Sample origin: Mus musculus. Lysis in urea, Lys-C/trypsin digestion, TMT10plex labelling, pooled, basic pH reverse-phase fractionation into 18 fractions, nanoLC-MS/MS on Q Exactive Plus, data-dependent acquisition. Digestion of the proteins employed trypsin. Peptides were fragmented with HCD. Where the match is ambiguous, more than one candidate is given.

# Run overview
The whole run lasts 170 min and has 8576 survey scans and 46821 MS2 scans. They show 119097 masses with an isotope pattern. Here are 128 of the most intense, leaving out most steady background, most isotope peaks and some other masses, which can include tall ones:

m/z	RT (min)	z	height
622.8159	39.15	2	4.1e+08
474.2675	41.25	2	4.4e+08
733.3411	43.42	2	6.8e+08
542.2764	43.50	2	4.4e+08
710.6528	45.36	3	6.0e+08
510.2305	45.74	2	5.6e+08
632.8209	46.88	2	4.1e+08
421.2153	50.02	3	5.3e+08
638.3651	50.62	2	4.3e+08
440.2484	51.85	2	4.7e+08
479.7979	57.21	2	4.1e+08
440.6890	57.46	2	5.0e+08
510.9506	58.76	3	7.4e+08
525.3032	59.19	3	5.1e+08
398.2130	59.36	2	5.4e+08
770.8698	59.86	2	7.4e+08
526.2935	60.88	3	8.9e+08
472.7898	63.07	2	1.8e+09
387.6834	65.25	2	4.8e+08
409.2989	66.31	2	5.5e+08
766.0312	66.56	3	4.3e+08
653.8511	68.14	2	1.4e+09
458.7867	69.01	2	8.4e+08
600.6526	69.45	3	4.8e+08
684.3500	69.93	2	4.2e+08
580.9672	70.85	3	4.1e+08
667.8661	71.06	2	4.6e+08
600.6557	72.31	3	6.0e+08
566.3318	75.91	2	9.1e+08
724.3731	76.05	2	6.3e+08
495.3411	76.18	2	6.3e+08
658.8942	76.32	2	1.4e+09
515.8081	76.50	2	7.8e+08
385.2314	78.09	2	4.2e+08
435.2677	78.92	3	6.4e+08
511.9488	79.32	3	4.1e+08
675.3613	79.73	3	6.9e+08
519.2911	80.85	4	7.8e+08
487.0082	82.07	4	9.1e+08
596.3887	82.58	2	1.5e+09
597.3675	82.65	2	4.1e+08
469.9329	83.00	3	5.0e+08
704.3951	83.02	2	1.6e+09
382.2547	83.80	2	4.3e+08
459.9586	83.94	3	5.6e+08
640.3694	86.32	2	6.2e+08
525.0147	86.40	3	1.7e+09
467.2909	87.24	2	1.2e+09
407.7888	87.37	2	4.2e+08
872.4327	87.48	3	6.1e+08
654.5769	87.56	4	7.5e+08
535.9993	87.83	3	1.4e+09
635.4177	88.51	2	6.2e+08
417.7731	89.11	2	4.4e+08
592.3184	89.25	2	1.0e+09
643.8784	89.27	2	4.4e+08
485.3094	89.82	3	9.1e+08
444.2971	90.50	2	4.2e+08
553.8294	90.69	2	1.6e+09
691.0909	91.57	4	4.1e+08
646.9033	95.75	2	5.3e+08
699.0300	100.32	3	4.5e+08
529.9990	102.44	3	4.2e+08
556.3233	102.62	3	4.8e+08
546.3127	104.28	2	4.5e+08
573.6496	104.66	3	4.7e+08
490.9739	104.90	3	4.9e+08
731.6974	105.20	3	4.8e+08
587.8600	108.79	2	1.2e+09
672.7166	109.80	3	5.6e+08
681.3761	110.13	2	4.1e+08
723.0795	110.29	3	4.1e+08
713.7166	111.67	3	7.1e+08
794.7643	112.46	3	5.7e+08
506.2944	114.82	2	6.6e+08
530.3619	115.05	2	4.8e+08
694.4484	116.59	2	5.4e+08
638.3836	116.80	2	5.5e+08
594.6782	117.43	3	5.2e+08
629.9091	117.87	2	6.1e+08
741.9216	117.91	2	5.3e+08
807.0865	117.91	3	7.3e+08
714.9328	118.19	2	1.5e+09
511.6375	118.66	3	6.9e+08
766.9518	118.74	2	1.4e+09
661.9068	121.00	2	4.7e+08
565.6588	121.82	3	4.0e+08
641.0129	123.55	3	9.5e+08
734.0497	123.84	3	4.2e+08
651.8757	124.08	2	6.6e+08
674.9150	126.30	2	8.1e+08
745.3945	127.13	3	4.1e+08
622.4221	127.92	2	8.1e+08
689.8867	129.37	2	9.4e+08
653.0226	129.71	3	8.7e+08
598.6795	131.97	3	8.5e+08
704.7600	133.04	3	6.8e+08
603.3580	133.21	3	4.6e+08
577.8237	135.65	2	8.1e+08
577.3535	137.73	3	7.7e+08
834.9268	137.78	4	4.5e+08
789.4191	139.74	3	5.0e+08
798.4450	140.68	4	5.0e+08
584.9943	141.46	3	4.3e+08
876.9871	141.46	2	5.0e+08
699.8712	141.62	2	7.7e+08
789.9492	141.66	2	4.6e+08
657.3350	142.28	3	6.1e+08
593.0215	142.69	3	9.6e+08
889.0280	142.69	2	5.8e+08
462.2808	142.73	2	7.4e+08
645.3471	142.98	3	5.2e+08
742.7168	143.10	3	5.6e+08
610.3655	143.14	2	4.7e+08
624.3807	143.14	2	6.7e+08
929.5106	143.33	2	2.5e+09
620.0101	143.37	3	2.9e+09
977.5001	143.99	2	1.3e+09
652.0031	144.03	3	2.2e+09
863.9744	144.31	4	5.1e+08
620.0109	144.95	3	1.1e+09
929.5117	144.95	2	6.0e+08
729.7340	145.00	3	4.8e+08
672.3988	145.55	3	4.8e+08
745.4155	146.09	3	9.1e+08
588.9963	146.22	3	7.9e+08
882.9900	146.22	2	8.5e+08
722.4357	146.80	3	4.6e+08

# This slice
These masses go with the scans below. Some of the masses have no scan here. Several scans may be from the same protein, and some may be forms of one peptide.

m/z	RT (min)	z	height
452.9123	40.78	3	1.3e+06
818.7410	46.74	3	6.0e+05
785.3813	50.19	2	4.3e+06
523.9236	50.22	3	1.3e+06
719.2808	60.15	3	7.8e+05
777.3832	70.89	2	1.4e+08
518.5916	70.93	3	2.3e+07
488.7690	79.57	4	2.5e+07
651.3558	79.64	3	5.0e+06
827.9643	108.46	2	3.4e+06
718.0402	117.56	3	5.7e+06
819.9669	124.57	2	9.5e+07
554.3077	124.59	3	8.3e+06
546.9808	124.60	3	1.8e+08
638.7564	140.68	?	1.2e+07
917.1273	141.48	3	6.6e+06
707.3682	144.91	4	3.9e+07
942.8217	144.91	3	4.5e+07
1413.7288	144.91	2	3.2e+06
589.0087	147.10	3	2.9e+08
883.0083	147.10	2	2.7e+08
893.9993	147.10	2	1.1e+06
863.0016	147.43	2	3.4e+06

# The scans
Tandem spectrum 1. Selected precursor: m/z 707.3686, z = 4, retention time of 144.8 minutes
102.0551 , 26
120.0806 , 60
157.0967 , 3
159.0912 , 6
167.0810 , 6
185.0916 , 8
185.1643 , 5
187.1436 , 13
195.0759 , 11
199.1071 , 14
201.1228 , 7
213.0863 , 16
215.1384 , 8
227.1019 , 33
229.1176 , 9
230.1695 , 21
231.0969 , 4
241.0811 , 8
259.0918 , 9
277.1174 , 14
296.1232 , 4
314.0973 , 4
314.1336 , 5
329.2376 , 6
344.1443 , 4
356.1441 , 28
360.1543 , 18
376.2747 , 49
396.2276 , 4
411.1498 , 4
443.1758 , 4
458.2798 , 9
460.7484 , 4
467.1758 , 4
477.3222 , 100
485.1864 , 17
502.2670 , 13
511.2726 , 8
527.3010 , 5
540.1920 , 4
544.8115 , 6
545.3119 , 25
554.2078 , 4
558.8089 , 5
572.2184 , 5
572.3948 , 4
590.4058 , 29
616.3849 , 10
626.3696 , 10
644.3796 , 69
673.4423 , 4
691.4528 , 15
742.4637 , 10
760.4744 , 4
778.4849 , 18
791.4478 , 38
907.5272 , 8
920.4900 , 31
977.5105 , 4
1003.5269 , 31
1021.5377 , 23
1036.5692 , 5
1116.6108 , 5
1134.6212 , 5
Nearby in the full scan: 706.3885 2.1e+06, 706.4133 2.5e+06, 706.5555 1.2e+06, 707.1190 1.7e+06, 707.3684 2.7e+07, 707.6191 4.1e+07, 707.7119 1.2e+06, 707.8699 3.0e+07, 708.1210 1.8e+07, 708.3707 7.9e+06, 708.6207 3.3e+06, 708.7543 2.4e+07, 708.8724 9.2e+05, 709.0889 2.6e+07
Identified fragments: 102.06 [imm. E], 120.08 [imm. F], 157.10 [int(SP-CO)], 167.08 [int(SP-H2O)], 185.09 [int(SP)], 187.14 [int(TL-CO)], 199.11 [int(PE-CO)], 201.12 [int(VE-CO)], 213.09 [int(ET-H2O)], 215.14 [int(TL)], 227.10 [int(PE)], 229.12 [int(VE)], 230.17 [whole tag], 231.10 [int(ET)], 241.08 [int(EE-H2O)], 259.09 [int(EE)], 277.12 [int(FE)], 296.12 [int(SPE-H2O)], 314.13 [int(SPE)], 329.24 [b1], 344.14 [int(VED)], 356.14 [int(PEE)], 376.27 [y1], 443.18 [int(SPEE)], 458.28 [b2], 477.32 [y2], 485.19 [int(PEEE)], 527.30 [b3-H2O], 545.31 [b3], 572.22 [int(PEEES)], 572.39 [y3-H2O], 590.41 [y3], 616.38 [a4], 626.37 [b4-H2O], 644.38 [b4], 673.44 [y4-H2O], 691.45 [y4], 760.47 [y5-H2O], 778.48 [y5], 791.45 [b5], 907.53 [y6], 920.49 [b6], 1003.53 [b7-H2O], 1021.54 [b7], 1036.57 [y7], 1116.61 [b8-H2O], 1134.62 [b8]
Proposed peptide: (tmt)-VESVFETLVEDSPEEESTLTK(tmt)
Match probability: 99%
Source protein: Hypoxia up-regulated protein 1 (Hyou1, Q9JKR6)

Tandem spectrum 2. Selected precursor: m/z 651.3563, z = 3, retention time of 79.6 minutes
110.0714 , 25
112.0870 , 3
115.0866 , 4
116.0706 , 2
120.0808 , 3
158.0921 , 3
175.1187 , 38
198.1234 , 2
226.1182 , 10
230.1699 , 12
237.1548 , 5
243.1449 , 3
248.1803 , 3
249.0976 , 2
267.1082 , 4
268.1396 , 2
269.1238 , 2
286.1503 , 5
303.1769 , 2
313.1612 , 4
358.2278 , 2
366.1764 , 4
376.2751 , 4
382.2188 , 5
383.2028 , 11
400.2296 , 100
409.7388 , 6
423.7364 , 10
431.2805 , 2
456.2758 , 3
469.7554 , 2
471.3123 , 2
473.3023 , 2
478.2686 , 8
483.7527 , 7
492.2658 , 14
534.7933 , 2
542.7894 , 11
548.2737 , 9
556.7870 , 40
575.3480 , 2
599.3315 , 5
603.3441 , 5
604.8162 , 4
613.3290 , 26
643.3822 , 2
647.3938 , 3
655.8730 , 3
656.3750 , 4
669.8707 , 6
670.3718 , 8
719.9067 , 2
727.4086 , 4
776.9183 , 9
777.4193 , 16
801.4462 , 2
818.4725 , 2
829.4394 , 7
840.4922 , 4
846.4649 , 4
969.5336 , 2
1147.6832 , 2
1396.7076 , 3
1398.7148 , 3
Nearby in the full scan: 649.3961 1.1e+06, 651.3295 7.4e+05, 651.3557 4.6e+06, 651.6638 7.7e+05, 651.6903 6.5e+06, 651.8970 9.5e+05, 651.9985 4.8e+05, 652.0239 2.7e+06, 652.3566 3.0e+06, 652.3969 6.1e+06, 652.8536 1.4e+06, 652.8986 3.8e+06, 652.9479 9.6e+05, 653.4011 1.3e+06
Identified fragments: 110.07 [imm. H], 112.09 [imm. R-NH3], 120.08 [imm. F], 158.09 [y1-NH3], 175.12 [y1], 198.12 [int(PQ-CO)], 226.12 [int(PQ)], 230.17 [whole tag], 237.15 [b2^2], 249.10 [int(EH-H2O)], 267.11 [int(EH)], 286.15 [y2-NH3], 303.18 [y2], 382.22 [y3-H2O], 383.20 [y3-NH3], 400.23 [y3], 423.74 [b5^2], 456.28 [b2-NH3], 473.30 [b2], 483.75 [b6-NH3^2], 492.27 [b6^2], 548.27 [b7-NH3^2], 556.79 [b7^2], 603.34 [b3-NH3], 604.82 [b8-NH3^2], 613.33 [b8^2], 669.87 [b9^2], 670.37 [b9^2 iso1], 727.41 [y6], 776.92 [b11^2], 777.42 [b11^2 iso1], 818.47 [a5], 829.44 [b5-NH3], 840.49 [y7], 846.46 [b5], 969.53 [y8]
Proposed peptide: (tmt)-SRFPEHELIVDPQR
Match probability: 99%
Source protein: Hypoxia up-regulated protein 1 (Hyou1, Q9JKR6)

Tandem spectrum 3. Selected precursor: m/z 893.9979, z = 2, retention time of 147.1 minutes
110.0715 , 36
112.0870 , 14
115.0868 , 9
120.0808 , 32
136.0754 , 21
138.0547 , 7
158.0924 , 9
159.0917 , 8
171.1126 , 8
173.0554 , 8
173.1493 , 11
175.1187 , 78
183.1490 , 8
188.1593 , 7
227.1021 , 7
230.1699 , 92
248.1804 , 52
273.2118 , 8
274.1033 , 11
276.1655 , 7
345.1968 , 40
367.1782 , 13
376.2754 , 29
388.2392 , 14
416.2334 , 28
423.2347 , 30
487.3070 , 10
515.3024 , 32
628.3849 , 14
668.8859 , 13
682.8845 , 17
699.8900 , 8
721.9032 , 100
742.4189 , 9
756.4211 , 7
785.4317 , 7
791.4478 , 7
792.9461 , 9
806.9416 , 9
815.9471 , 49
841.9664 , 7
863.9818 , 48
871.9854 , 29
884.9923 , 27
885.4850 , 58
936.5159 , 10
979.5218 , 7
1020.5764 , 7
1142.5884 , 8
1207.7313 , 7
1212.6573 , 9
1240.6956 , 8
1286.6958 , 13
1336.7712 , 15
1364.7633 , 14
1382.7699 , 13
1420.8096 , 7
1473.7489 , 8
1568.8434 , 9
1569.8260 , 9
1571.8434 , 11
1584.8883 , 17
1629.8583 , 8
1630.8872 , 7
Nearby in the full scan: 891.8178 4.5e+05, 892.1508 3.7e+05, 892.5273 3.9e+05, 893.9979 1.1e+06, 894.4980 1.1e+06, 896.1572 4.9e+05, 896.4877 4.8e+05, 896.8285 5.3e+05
Identified fragments: 112.09 [imm. R-NH3], 120.08 [imm. F], 136.08 [imm. Y], 158.09 [y1-NH3], 171.11 [int(AV)], 175.12 [y1], 230.17 [whole tag], 276.17 [y2], 345.20 [b1], 388.24 [a2], 416.23 [b2], 423.23 [y3], 487.31 [a3], 515.30 [b3], 628.38 [b4], 721.90 [y12^2], 791.45 [b5], 884.99 [parent-H2O^2], 885.49 [parent-NH3^2], 979.52 [y8-NH3], 1142.59 [y9-NH3], 1336.77 [a10], 1364.76 [b10]
Proposed peptide: (tmt)-DAVIYPILVEFTR plus a sodium ion in place of a proton (+21.982 Da), site not determined
Match probability: 90%
Source protein: Hypoxia up-regulated protein 1 (Hyou1, Q9JKR6)

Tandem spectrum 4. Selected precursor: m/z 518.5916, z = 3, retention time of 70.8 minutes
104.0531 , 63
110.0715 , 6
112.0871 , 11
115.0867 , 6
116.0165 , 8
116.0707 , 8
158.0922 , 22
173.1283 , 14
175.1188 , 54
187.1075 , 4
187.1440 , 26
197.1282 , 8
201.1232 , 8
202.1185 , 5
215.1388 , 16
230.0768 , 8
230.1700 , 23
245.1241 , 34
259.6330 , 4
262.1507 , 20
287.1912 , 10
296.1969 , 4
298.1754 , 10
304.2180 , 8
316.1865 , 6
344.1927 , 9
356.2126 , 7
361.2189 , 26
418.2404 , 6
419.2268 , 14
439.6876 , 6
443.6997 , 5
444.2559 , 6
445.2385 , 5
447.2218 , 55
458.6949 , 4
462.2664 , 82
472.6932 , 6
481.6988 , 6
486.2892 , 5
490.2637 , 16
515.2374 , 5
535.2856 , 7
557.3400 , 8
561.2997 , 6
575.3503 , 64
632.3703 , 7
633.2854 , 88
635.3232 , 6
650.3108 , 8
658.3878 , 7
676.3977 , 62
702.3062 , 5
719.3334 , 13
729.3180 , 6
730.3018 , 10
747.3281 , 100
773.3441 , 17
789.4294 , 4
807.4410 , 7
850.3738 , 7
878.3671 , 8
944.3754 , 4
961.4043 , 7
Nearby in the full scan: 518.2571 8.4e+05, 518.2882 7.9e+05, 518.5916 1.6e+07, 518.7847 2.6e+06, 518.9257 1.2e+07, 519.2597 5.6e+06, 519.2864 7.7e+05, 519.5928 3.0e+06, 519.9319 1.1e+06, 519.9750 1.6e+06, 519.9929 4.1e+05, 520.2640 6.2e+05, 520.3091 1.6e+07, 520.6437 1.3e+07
Identified fragments: 104.05 [imm. M], 112.09 [imm. R-NH3], 158.09 [y1-NH3], 173.13 [int(TV-CO)], 175.12 [y1], 187.11 [int(VS)], 187.14 [int(TL-CO)], 197.13 [int(TL-H2O)], 201.12 [int(TV)], 215.14 [int(TL)], 230.08 [int(DN)], 230.17 [whole tag], 245.12 [y2-NH3], 262.15 [y2], 287.19 [b1], 298.18 [int(TLT-H2O)], 316.19 [int(TLT)], 344.19 [y3-NH3], 361.22 [y3], 419.23 [a2], 444.26 [y4-H2O], 445.24 [y4-NH3], 447.22 [b2], 462.27 [y4], 490.26 [a3], 557.34 [y5-H2O], 575.35 [y5], 633.29 [b4], 658.39 [y6-H2O], 676.40 [y6], 719.33 [a5], 729.32 [b5-H2O], 730.30 [b5-NH3], 747.33 [b5], 789.43 [y7-H2O], 807.44 [y7], 850.37 [a6], 878.37 [b6], 961.40 [b7-H2O]
Proposed peptide: (tmt)-GC(cam)ADNMTLTVSR
Match probability: 99%
Source protein: PDZ and LIM domain protein 1 (Pdlim1, O70400)

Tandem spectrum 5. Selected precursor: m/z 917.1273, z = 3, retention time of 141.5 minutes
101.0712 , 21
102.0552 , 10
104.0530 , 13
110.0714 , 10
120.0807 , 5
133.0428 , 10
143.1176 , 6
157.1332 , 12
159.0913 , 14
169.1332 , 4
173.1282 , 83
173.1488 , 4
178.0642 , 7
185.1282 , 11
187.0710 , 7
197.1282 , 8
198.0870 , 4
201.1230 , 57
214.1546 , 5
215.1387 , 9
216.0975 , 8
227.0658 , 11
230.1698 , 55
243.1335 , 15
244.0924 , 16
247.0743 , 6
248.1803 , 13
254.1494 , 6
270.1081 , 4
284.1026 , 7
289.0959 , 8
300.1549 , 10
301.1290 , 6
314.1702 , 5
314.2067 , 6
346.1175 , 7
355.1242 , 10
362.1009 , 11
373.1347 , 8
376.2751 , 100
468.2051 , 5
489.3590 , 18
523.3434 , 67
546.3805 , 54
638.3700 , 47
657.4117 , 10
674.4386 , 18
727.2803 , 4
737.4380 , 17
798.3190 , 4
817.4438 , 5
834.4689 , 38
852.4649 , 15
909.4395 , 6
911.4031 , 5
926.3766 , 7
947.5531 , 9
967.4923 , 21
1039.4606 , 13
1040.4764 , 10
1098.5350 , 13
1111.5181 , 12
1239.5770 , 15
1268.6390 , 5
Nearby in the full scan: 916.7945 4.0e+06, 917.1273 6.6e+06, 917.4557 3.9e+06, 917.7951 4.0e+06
Identified fragments: 101.07 [imm. Q], 102.06 [imm. E], 104.05 [imm. M], 110.07 [imm. H], 120.08 [imm. F], 173.13 [a2], 187.07 [int(AD)], 201.12 [b2], 215.14 [int(IE-CO)], 230.17 [whole tag], 243.13 [int(IE)], 247.07 [int(MD)], 300.15 [int(IEG)], 314.21 [b3], 362.10 [int(MDD)], 376.28 [y1], 468.21 [int(HMAQ)], 523.34 [y2], 638.37 [y3], 737.44 [y4], 852.46 [y5], 909.44 [b9], 967.49 [y6], 1040.48 [b10], 1098.54 [y7], 1111.52 [b11], 1239.58 [b12], 1268.64 [y9]
Proposed peptide: TVLSANADHMAQIEGLMDDVDFK(tmt)
Match probability: 90%
Source protein: Hypoxia up-regulated protein 1 (Hyou1, Q9JKR6)

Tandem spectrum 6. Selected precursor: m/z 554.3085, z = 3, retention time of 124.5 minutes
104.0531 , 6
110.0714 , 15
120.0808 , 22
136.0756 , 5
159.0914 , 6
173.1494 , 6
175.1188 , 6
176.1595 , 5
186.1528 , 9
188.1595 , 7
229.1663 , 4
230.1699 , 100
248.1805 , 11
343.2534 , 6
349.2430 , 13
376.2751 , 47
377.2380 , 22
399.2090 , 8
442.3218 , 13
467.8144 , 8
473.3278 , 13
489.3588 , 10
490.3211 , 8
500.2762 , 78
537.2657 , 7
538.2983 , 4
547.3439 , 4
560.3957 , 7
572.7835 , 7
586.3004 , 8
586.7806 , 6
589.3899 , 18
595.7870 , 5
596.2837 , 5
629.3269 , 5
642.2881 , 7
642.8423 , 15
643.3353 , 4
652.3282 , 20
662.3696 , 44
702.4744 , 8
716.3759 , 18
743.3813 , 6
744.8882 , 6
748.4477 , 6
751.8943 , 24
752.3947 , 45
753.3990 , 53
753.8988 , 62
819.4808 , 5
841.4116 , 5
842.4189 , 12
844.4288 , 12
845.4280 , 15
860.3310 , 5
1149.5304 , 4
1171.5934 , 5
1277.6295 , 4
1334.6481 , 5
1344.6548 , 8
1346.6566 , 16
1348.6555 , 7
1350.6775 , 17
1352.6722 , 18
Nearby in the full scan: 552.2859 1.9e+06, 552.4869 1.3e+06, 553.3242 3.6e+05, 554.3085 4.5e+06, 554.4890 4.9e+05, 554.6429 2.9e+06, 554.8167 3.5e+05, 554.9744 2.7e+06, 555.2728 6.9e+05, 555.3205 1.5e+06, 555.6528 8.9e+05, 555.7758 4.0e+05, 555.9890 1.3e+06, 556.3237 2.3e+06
Identified fragments: -
Proposed peptide: none found

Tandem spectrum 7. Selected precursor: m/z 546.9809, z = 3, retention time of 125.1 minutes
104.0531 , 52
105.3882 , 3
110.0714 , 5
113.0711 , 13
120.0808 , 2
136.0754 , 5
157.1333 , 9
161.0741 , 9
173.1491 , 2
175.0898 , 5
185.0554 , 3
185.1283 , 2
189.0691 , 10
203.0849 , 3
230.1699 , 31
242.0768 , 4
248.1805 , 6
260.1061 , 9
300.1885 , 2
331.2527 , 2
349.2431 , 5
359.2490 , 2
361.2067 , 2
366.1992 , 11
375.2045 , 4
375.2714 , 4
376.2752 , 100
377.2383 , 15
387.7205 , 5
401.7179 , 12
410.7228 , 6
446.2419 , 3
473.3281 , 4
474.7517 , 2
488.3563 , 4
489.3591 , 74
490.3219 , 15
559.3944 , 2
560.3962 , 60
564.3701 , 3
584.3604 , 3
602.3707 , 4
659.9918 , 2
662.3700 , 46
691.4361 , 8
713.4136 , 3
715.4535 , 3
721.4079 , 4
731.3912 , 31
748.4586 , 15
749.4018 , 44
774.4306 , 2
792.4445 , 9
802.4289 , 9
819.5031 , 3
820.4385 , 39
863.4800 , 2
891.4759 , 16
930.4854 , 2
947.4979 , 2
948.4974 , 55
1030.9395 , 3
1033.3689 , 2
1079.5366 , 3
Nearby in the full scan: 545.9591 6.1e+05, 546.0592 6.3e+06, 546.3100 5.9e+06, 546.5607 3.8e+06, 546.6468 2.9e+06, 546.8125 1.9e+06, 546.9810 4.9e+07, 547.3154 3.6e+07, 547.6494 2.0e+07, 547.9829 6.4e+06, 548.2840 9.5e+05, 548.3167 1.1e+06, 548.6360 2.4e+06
Identified fragments: 104.05 [imm. M], 120.08 [imm. F], 157.13 [int(AI-CO)], 161.07 [int(GM-CO)], 175.09 [int(MA-CO)], 185.13 [int(AI)], 189.07 [int(GM)], 203.08 [int(MA)], 230.17 [whole tag], 260.11 [int(AGM)], 349.24 [a1], 359.25 [y1-NH3], 376.28 [y1], 377.24 [b1], 489.36 [y2], 490.32 [b2], 560.40 [y3], 662.37 [b4], 691.44 [y4], 721.41 [a5], 731.39 [b5-H2O], 748.46 [y5], 749.40 [b5], 792.44 [a6], 802.43 [b6-H2O], 820.44 [b6], 863.48 [a7], 891.48 [b7], 930.49 [b8-H2O], 948.50 [b8], 1079.54 [b9]
Proposed peptide: (tmt)-FLGDSAAGMAIK(tmt)
Match probability: 99%
Source protein: Hypoxia up-regulated protein 1 (Hyou1, Q9JKR6)

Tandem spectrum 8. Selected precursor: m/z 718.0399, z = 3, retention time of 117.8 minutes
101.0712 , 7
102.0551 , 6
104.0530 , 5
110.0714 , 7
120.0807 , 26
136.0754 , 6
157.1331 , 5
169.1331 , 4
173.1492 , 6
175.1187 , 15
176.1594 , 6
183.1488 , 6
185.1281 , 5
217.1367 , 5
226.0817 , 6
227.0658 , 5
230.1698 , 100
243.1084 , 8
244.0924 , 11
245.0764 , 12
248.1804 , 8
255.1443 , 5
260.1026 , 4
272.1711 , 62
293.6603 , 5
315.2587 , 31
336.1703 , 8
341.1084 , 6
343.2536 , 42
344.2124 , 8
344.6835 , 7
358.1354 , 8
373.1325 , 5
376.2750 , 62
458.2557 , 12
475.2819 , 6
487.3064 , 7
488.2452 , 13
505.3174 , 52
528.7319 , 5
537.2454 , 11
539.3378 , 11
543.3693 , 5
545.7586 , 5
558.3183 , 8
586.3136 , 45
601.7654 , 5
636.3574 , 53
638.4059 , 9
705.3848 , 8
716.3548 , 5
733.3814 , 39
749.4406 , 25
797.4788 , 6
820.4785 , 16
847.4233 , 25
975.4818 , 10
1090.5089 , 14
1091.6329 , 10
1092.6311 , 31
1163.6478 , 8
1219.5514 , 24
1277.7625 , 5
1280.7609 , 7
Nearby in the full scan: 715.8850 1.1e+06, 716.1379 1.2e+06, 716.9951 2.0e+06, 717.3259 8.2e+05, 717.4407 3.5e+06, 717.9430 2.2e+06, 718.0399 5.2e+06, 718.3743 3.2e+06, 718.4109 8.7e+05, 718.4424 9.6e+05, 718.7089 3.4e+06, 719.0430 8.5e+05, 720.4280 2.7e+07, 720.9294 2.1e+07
Identified fragments: 101.07 [imm. Q], 102.06 [imm. E], 104.05 [imm. M], 120.08 [imm. F], 157.13 [int(LA-CO)], 185.13 [int(LA)], 227.07 [int(DE-H2O)], 230.17 [whole tag], 243.11 [int(NQ)], 244.09 [int(QD)], 245.08 [int(DE)], 344.21 [b1], 358.14 [int(NQD)], 373.13 [int(QDE)], 376.28 [y1], 458.26 [b2], 487.31 [y2-H2O], 505.32 [y2], 558.32 [a3], 586.31 [b3], 636.36 [y3], 705.38 [a4], 716.35 [b4-NH3], 733.38 [b4], 749.44 [y4], 820.48 [y5], 847.42 [b5], 975.48 [b6], 1090.51 [b7], 1219.55 [b8]
Proposed peptide: (tmt)-NNQFNQDELALMEK(tmt)
Match probability: 99%
Source protein: Tumor necrosis factor alpha-induced protein 8 (Tnfaip8, Q921Z5)

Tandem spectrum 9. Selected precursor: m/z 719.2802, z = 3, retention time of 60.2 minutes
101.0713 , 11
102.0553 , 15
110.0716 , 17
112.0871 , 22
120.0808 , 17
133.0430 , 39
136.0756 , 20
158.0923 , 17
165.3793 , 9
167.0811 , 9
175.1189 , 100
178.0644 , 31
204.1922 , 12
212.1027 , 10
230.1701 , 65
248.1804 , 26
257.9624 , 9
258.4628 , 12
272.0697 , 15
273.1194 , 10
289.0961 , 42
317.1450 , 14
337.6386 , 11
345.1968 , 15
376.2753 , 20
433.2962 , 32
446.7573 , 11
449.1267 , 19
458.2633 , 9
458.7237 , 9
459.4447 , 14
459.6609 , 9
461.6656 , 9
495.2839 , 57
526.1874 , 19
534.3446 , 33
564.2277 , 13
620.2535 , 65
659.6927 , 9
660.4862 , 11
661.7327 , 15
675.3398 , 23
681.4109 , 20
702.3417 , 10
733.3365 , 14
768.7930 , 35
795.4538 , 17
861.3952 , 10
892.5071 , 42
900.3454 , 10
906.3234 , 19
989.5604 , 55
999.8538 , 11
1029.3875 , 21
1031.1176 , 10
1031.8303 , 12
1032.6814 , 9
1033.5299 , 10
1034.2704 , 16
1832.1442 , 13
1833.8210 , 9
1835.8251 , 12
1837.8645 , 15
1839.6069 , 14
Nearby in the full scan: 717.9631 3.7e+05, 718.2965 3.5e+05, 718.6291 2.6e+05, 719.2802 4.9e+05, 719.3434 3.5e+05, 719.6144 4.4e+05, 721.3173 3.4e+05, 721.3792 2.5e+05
Identified fragments: 101.07 [imm. Q], 102.06 [imm. E], 112.09 [imm. R-NH3], 133.04 [imm. C(cam)], 136.08 [imm. Y], 158.09 [y1-NH3], 175.12 [y1], 230.17 [whole tag], 345.20 [b1], 620.25 [b3], 733.34 [b4], 768.79 [y12^2], 861.40 [b5], 900.35 [y7], 906.32 [y14^2], 1029.39 [y8]
Proposed peptide: (tmt)-DC(cam)DLQEDEAC(cam)YNC(cam)GR with a sodium ion in place of a proton (+21.982 Da); the site is not settled
Match probability: 90%
Source protein: CCHC-type zinc finger nucleic acid binding protein (Cnbp, P53996)

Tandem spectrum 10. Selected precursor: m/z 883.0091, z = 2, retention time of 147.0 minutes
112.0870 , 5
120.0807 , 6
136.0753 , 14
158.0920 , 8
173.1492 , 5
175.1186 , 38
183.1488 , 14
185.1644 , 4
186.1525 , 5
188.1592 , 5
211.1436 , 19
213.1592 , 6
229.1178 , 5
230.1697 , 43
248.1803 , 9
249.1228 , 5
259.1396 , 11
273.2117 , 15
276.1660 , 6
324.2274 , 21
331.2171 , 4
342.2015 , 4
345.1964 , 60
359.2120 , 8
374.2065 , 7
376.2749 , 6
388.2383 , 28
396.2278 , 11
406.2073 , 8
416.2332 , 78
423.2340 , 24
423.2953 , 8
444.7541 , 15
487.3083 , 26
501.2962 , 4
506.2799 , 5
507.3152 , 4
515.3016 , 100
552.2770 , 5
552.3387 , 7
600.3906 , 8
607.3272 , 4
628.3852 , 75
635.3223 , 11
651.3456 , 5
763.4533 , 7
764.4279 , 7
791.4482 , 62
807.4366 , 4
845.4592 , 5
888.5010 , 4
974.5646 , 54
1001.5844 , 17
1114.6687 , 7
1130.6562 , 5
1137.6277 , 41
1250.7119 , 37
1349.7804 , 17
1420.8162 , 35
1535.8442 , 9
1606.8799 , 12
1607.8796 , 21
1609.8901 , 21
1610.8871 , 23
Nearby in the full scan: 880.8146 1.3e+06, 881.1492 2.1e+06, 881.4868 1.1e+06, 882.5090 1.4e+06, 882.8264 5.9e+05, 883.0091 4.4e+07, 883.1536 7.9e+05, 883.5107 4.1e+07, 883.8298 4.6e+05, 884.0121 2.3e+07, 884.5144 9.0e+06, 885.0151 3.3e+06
Relative to scan 3, the neutral mass is about 21.98 Da lighter. Shared peaks include that scan's b1, b2, b3, b4, b5, y1, y2 and y3.
Identified fragments: 112.09 [imm. R-NH3], 120.08 [imm. F], 136.08 [imm. Y], 158.09 [y1-NH3], 175.12 [y1], 183.15 [int(PI-CO)], 185.16 [int(VI-CO)], 211.14 [int(PI)], 213.16 [int(VI)], 229.12 [int(VE)], 230.17 [whole tag], 249.12 [int(FT)], 259.14 [y2-NH3], 276.17 [y2], 324.23 [int(PIL)], 342.20 [int(LVE)], 345.20 [b1], 374.21 [y6-NH3^2], 388.24 [a2], 406.21 [y3-NH3], 416.23 [b2], 423.23 [y3], 423.30 [int(PILV)], 487.31 [a3], 515.30 [b3], 552.28 [y4], 552.34 [int(PILVE)], 600.39 [a4], 628.39 [b4], 651.35 [y5], 763.45 [a5], 764.43 [y6], 791.45 [b5], 888.50 [b6], 974.56 [y8], 1001.58 [b7], 1114.67 [b8], 1137.63 [y9], 1250.71 [y10], 1349.78 [y11], 1420.82 [y12]
Proposed peptide: (tmt)-DAVIYPILVEFTR
Match probability: 99%
Source protein: Hypoxia up-regulated protein 1 (Hyou1, Q9JKR6)
Another precursor seems to contribute: (tmt)-EFEPLLNWMK(tmt) [z=2] - 376.27 [y1], 506.28 [b2], 507.32 [y2], 635.32 [b3], 807.44 [y4], 845.46 [b5], 1130.66 [y7]

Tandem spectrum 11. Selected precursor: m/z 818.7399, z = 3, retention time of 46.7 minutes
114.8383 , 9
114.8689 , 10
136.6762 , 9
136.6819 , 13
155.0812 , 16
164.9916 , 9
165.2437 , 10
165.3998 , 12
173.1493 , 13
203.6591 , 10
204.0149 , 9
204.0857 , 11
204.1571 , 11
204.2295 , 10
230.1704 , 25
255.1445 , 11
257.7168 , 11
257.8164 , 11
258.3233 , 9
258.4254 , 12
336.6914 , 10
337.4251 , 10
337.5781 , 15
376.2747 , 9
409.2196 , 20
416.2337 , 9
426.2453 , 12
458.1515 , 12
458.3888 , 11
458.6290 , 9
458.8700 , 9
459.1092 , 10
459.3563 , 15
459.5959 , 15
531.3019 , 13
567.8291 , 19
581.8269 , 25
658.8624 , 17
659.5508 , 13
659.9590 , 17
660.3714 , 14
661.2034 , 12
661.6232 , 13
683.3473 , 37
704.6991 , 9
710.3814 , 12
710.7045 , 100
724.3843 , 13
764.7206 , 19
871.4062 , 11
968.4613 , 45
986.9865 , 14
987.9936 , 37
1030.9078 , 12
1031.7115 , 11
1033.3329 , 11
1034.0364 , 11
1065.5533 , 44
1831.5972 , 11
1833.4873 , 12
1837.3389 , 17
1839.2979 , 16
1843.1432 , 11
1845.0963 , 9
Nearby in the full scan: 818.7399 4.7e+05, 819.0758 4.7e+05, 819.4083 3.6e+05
Identified fragments: -
Proposed peptide: no reliable match

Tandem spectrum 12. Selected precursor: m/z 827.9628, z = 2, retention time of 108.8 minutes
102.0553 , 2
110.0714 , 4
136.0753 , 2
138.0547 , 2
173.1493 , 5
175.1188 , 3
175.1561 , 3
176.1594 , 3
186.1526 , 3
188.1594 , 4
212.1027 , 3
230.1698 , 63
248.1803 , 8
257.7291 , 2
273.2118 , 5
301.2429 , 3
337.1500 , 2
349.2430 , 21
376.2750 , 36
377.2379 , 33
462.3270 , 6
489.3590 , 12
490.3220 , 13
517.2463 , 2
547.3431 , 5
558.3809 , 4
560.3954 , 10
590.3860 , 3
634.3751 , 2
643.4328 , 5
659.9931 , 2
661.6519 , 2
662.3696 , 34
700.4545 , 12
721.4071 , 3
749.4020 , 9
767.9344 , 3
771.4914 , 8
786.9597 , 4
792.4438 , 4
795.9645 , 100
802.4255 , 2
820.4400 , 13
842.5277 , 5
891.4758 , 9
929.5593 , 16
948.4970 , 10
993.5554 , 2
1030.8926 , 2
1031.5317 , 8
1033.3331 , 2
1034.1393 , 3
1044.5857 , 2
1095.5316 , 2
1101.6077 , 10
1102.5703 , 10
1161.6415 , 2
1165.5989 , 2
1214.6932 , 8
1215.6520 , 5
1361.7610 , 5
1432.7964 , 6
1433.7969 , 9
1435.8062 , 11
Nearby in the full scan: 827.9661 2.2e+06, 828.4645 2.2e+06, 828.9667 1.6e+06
Relative to scan 7, this peptide measures about 15.99 Da heavier. The peaks in common include that scan's b4, b5, b6, b7, b8, y1, y2 and y3. Moved by the same mass: that scan's b9 to 1095.53.
Identified fragments: 230.17 [whole tag], 349.24 [a1], 376.28 [y1], 377.24 [b1], 462.33 [a2], 489.36 [y2], 490.32 [b2], 547.34 [b3], 560.40 [y3], 634.38 [a4], 643.43 [y4-CH4SO], 662.37 [b4], 700.45 [y5-CH4SO], 721.41 [a5], 749.40 [b5], 771.49 [y6-CH4SO], 792.44 [a6], 795.96 [parent-CH4SO^2], 802.43 [b6-H2O], 820.44 [b6], 842.53 [y7-CH4SO], 891.48 [b7], 929.56 [y8-CH4SO], 948.50 [b8], 993.56 [y8], 1031.53 [b9-CH4SO], 1044.59 [y9-CH4SO], 1095.53 [b9], 1101.61 [y10-CH4SO], 1102.57 [b10-CH4SO], 1165.60 [y10], 1214.69 [y11-CH4SO], 1215.65 [b11-CH4SO]
Proposed peptide: (tmt)-FLGDSAAGM(ox)AIK(tmt)
Match probability: 99%
Source protein: Hypoxia up-regulated protein 1 (Hyou1, Q9JKR6)

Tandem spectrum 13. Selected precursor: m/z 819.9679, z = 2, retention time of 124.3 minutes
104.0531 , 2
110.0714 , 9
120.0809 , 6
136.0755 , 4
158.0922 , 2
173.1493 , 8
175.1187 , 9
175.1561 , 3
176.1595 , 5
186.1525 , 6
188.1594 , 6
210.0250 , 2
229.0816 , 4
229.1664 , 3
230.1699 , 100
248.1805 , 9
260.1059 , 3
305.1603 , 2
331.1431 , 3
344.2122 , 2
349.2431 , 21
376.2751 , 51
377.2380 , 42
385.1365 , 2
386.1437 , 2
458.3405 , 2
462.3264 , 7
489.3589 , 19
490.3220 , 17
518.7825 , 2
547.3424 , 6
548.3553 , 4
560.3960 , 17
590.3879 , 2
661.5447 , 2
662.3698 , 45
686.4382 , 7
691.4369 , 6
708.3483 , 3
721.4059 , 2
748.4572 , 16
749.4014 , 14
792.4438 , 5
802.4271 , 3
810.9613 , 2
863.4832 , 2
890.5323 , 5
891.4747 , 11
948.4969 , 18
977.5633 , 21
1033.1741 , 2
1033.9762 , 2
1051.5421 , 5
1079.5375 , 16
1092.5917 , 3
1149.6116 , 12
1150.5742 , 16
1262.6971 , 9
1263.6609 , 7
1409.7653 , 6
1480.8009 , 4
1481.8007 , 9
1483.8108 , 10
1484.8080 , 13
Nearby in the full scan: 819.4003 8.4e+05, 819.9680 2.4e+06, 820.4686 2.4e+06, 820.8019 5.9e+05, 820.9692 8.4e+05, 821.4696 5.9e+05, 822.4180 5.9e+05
Same neutral mass as scan 7, at another charge. Recurring here: that scan's b7, b8, b9, y1, y2, y3, y4 and y5.
Identified fragments: 104.05 [imm. M], 120.08 [imm. F], 230.17 [whole tag], 260.11 [int(AGM)], 331.14 [int(AAGM)], 349.24 [a1], 376.28 [y1], 377.24 [b1], 462.33 [a2], 489.36 [y2], 490.32 [b2], 547.34 [b3], 560.40 [y3], 662.37 [b4], 691.44 [y4], 721.41 [a5], 748.46 [y5], 749.40 [b5], 802.43 [b6-H2O], 810.96 [parent-H2O^2], 863.48 [a7], 890.53 [y7], 891.47 [b7], 948.50 [b8], 977.56 [y8], 1051.54 [a9], 1079.54 [b9], 1092.59 [y9], 1149.61 [y10], 1150.57 [b10], 1262.70 [y11], 1263.66 [b11]
Proposed peptide: (tmt)-FLGDSAAGMAIK(tmt)
Match probability: 99%
Source protein: Hypoxia up-regulated protein 1 (Hyou1, Q9JKR6)

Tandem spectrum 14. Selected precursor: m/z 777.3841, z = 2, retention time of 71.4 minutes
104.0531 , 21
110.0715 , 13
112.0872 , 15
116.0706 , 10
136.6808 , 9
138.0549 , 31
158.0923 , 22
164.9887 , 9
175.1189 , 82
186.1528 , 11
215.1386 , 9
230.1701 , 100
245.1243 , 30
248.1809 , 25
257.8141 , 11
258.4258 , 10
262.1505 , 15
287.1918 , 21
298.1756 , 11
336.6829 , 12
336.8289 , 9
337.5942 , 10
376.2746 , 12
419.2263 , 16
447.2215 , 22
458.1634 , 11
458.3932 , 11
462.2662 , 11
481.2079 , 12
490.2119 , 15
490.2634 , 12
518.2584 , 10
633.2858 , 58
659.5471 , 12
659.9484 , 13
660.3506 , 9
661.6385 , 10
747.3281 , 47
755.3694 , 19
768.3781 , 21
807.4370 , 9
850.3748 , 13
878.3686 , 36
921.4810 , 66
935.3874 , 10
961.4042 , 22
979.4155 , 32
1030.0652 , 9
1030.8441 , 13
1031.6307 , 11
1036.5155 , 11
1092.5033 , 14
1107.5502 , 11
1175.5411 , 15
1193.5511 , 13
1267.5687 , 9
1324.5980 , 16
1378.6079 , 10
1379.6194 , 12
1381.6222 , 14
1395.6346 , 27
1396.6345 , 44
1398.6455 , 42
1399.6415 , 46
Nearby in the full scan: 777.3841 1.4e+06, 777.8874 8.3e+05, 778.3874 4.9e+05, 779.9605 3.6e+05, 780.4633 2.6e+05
The same neutral mass as scan 4, at another charge. Shared peaks include scan 4's b2, b4, b5, b6, y1, y2, y4 and y7.
Identified fragments: 104.05 [imm. M], 112.09 [imm. R-NH3], 158.09 [y1-NH3], 175.12 [y1], 215.14 [int(TL)], 230.17 [whole tag], 245.12 [y2-NH3], 262.15 [y2], 287.19 [b1], 419.23 [a2], 447.22 [b2], 462.27 [y4], 490.26 [a3], 518.26 [b3], 633.29 [b4], 747.33 [b5], 768.38 [parent-H2O^2], 807.44 [y7], 850.37 [a6], 878.37 [b6], 921.48 [y8], 961.40 [b7-H2O], 979.42 [b7], 1036.52 [y9], 1092.50 [b8], 1107.55 [y10], 1175.54 [b9-H2O], 1193.55 [b9], 1267.57 [y11]
Proposed peptide: (tmt)-GC(cam)ADNMTLTVSR
Match probability: 99%
Source protein: PDZ and LIM domain protein 1 (Pdlim1, O70400)

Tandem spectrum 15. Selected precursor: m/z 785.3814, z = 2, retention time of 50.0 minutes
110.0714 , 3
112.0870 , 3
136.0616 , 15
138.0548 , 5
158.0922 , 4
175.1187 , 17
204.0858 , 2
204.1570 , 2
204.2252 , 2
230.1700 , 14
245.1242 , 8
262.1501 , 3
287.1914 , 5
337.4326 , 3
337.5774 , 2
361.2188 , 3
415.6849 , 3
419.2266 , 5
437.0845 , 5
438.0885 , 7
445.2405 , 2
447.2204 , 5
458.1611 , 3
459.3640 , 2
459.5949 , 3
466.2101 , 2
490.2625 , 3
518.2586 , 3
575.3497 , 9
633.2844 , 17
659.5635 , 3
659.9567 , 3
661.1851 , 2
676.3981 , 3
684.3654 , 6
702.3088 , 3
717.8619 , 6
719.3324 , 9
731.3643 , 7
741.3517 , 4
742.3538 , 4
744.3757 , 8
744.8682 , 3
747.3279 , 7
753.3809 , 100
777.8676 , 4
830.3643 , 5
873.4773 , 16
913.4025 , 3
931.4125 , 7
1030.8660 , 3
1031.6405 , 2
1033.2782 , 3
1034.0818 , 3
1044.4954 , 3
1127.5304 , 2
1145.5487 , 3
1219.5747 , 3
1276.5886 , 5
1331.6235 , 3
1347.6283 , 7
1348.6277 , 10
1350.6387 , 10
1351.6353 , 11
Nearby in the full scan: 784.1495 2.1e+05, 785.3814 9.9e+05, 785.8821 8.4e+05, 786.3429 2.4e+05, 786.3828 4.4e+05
Against scan 14, this peptide measures about 15.99 Da heavier. The peaks in common include that scan's b1, b2, b3, b4, b5, y1 and y2.
Identified fragments: 112.09 [imm. R-NH3], 158.09 [y1-NH3], 175.12 [y1], 230.17 [whole tag], 245.12 [y2-NH3], 262.15 [y2], 287.19 [b1], 361.22 [y3], 419.23 [a2], 445.24 [y4-NH3], 447.22 [b2], 490.26 [a3], 518.26 [b3], 575.35 [y5], 633.28 [b4], 676.40 [y6], 719.33 [a5], 747.33 [b5], 753.38 [parent-CH4SO^2], 830.36 [b6-CH4SO], 873.48 [y8-CH4SO], 931.41 [b7-CH4SO], 1044.50 [b8-CH4SO], 1145.55 [b9-CH4SO], 1219.57 [y11-CH4SO]
Proposed peptide: (tmt)-GC(cam)ADNM(ox)TLTVSR
Match probability: 99%
Source protein: PDZ and LIM domain protein 1 (Pdlim1, O70400)

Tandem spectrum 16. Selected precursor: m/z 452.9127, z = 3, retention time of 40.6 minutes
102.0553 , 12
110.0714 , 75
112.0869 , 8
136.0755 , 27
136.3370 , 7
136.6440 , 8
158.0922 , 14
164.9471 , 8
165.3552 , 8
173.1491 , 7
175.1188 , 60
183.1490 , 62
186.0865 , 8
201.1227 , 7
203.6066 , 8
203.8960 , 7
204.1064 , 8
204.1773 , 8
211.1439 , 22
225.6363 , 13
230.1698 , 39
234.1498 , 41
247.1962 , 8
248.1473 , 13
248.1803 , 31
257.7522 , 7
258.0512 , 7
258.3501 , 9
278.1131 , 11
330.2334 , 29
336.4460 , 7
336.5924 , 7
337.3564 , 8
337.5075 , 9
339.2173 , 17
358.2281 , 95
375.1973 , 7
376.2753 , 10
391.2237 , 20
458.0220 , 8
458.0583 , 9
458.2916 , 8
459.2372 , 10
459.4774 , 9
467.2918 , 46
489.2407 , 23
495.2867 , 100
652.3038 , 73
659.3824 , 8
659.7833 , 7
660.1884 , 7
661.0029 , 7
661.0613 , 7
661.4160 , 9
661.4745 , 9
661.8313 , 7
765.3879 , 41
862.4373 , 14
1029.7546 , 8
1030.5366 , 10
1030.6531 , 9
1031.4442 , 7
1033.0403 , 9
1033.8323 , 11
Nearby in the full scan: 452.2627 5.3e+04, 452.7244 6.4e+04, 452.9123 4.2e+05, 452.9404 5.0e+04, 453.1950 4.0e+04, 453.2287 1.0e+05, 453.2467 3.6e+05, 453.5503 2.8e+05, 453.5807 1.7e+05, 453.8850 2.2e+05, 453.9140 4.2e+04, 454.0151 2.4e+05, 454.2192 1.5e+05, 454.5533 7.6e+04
Identified fragments: 102.06 [imm. E], 110.07 [imm. H], 112.09 [imm. R-NH3], 136.08 [imm. Y], 158.09 [y1-NH3], 175.12 [y1], 183.15 [int(PL-CO)], 186.09 [int(NA)], 211.14 [int(PL)], 230.17 [whole tag], 248.15 [b2^2], 278.11 [int(YN)], 330.23 [a1], 358.23 [b1], 375.20 [y3], 467.29 [a2], 489.24 [y4], 495.29 [b2], 652.30 [y5], 765.39 [y6], 862.44 [y7]
Proposed peptide: (tmt)-QHPLYNAER
Match probability: 99%
Source protein: tRNA N(3)-cytidine methyltransferase METTL6 (Mettl6, Q8BVH9)

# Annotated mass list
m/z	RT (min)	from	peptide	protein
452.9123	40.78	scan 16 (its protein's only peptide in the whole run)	(tmt)-QHPLYNAER	Mettl6 (rests on one peptide)
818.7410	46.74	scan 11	unassigned	-
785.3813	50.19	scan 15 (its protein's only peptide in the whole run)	(tmt)-GC(cam)ADNM(ox)TLTVSR	Pdlim1 (rests on one peptide)
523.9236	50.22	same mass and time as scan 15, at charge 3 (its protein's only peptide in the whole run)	(tmt)-GC(cam)ADNM(ox)TLTVSR	Pdlim1 (rests on one peptide)
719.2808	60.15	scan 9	(tmt)-DC(cam)DLQEDEAC(cam)YNC(cam)GR plus a sodium ion in place of a proton (+21.982 Da), site not determined	Cnbp
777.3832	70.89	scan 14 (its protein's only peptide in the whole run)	(tmt)-GC(cam)ADNMTLTVSR	Pdlim1 (rests on one peptide)
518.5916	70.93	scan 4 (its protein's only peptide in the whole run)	(tmt)-GC(cam)ADNMTLTVSR	Pdlim1 (rests on one peptide)
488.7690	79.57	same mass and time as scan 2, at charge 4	(tmt)-SRFPEHELIVDPQR	Hyou1
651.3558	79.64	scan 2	(tmt)-SRFPEHELIVDPQR	Hyou1
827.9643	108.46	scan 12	(tmt)-FLGDSAAGM(ox)AIK(tmt)	Hyou1
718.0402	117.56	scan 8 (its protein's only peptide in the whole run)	(tmt)-NNQFNQDELALMEK(tmt)	Tnfaip8 (rests on one peptide)
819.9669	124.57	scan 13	(tmt)-FLGDSAAGMAIK(tmt)	Hyou1
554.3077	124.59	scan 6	unassigned	-
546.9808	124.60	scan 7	(tmt)-FLGDSAAGMAIK(tmt)	Hyou1
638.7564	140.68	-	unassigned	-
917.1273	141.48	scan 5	TVLSANADHMAQIEGLMDDVDFK(tmt)	Hyou1
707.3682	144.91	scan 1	(tmt)-VESVFETLVEDSPEEESTLTK(tmt)	Hyou1
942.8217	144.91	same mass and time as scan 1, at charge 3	(tmt)-VESVFETLVEDSPEEESTLTK(tmt)	Hyou1
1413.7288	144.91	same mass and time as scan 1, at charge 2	(tmt)-VESVFETLVEDSPEEESTLTK(tmt)	Hyou1
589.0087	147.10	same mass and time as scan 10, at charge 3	(tmt)-DAVIYPILVEFTR	Hyou1
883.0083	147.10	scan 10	(tmt)-DAVIYPILVEFTR	Hyou1
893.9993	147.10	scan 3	(tmt)-DAVIYPILVEFTR plus a sodium ion in place of a proton (+21.982 Da), site not determined	Hyou1
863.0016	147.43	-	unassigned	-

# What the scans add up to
- Scans 1, 2, 3, 5, 7, 10, 12 and 13: 5 peptides of Hypoxia up-regulated protein 1 (Hyou1, Q9JKR6). These scans cover residues 80-91, 118-131, 318-340, 439-451 and 556-576 of its 999 residues.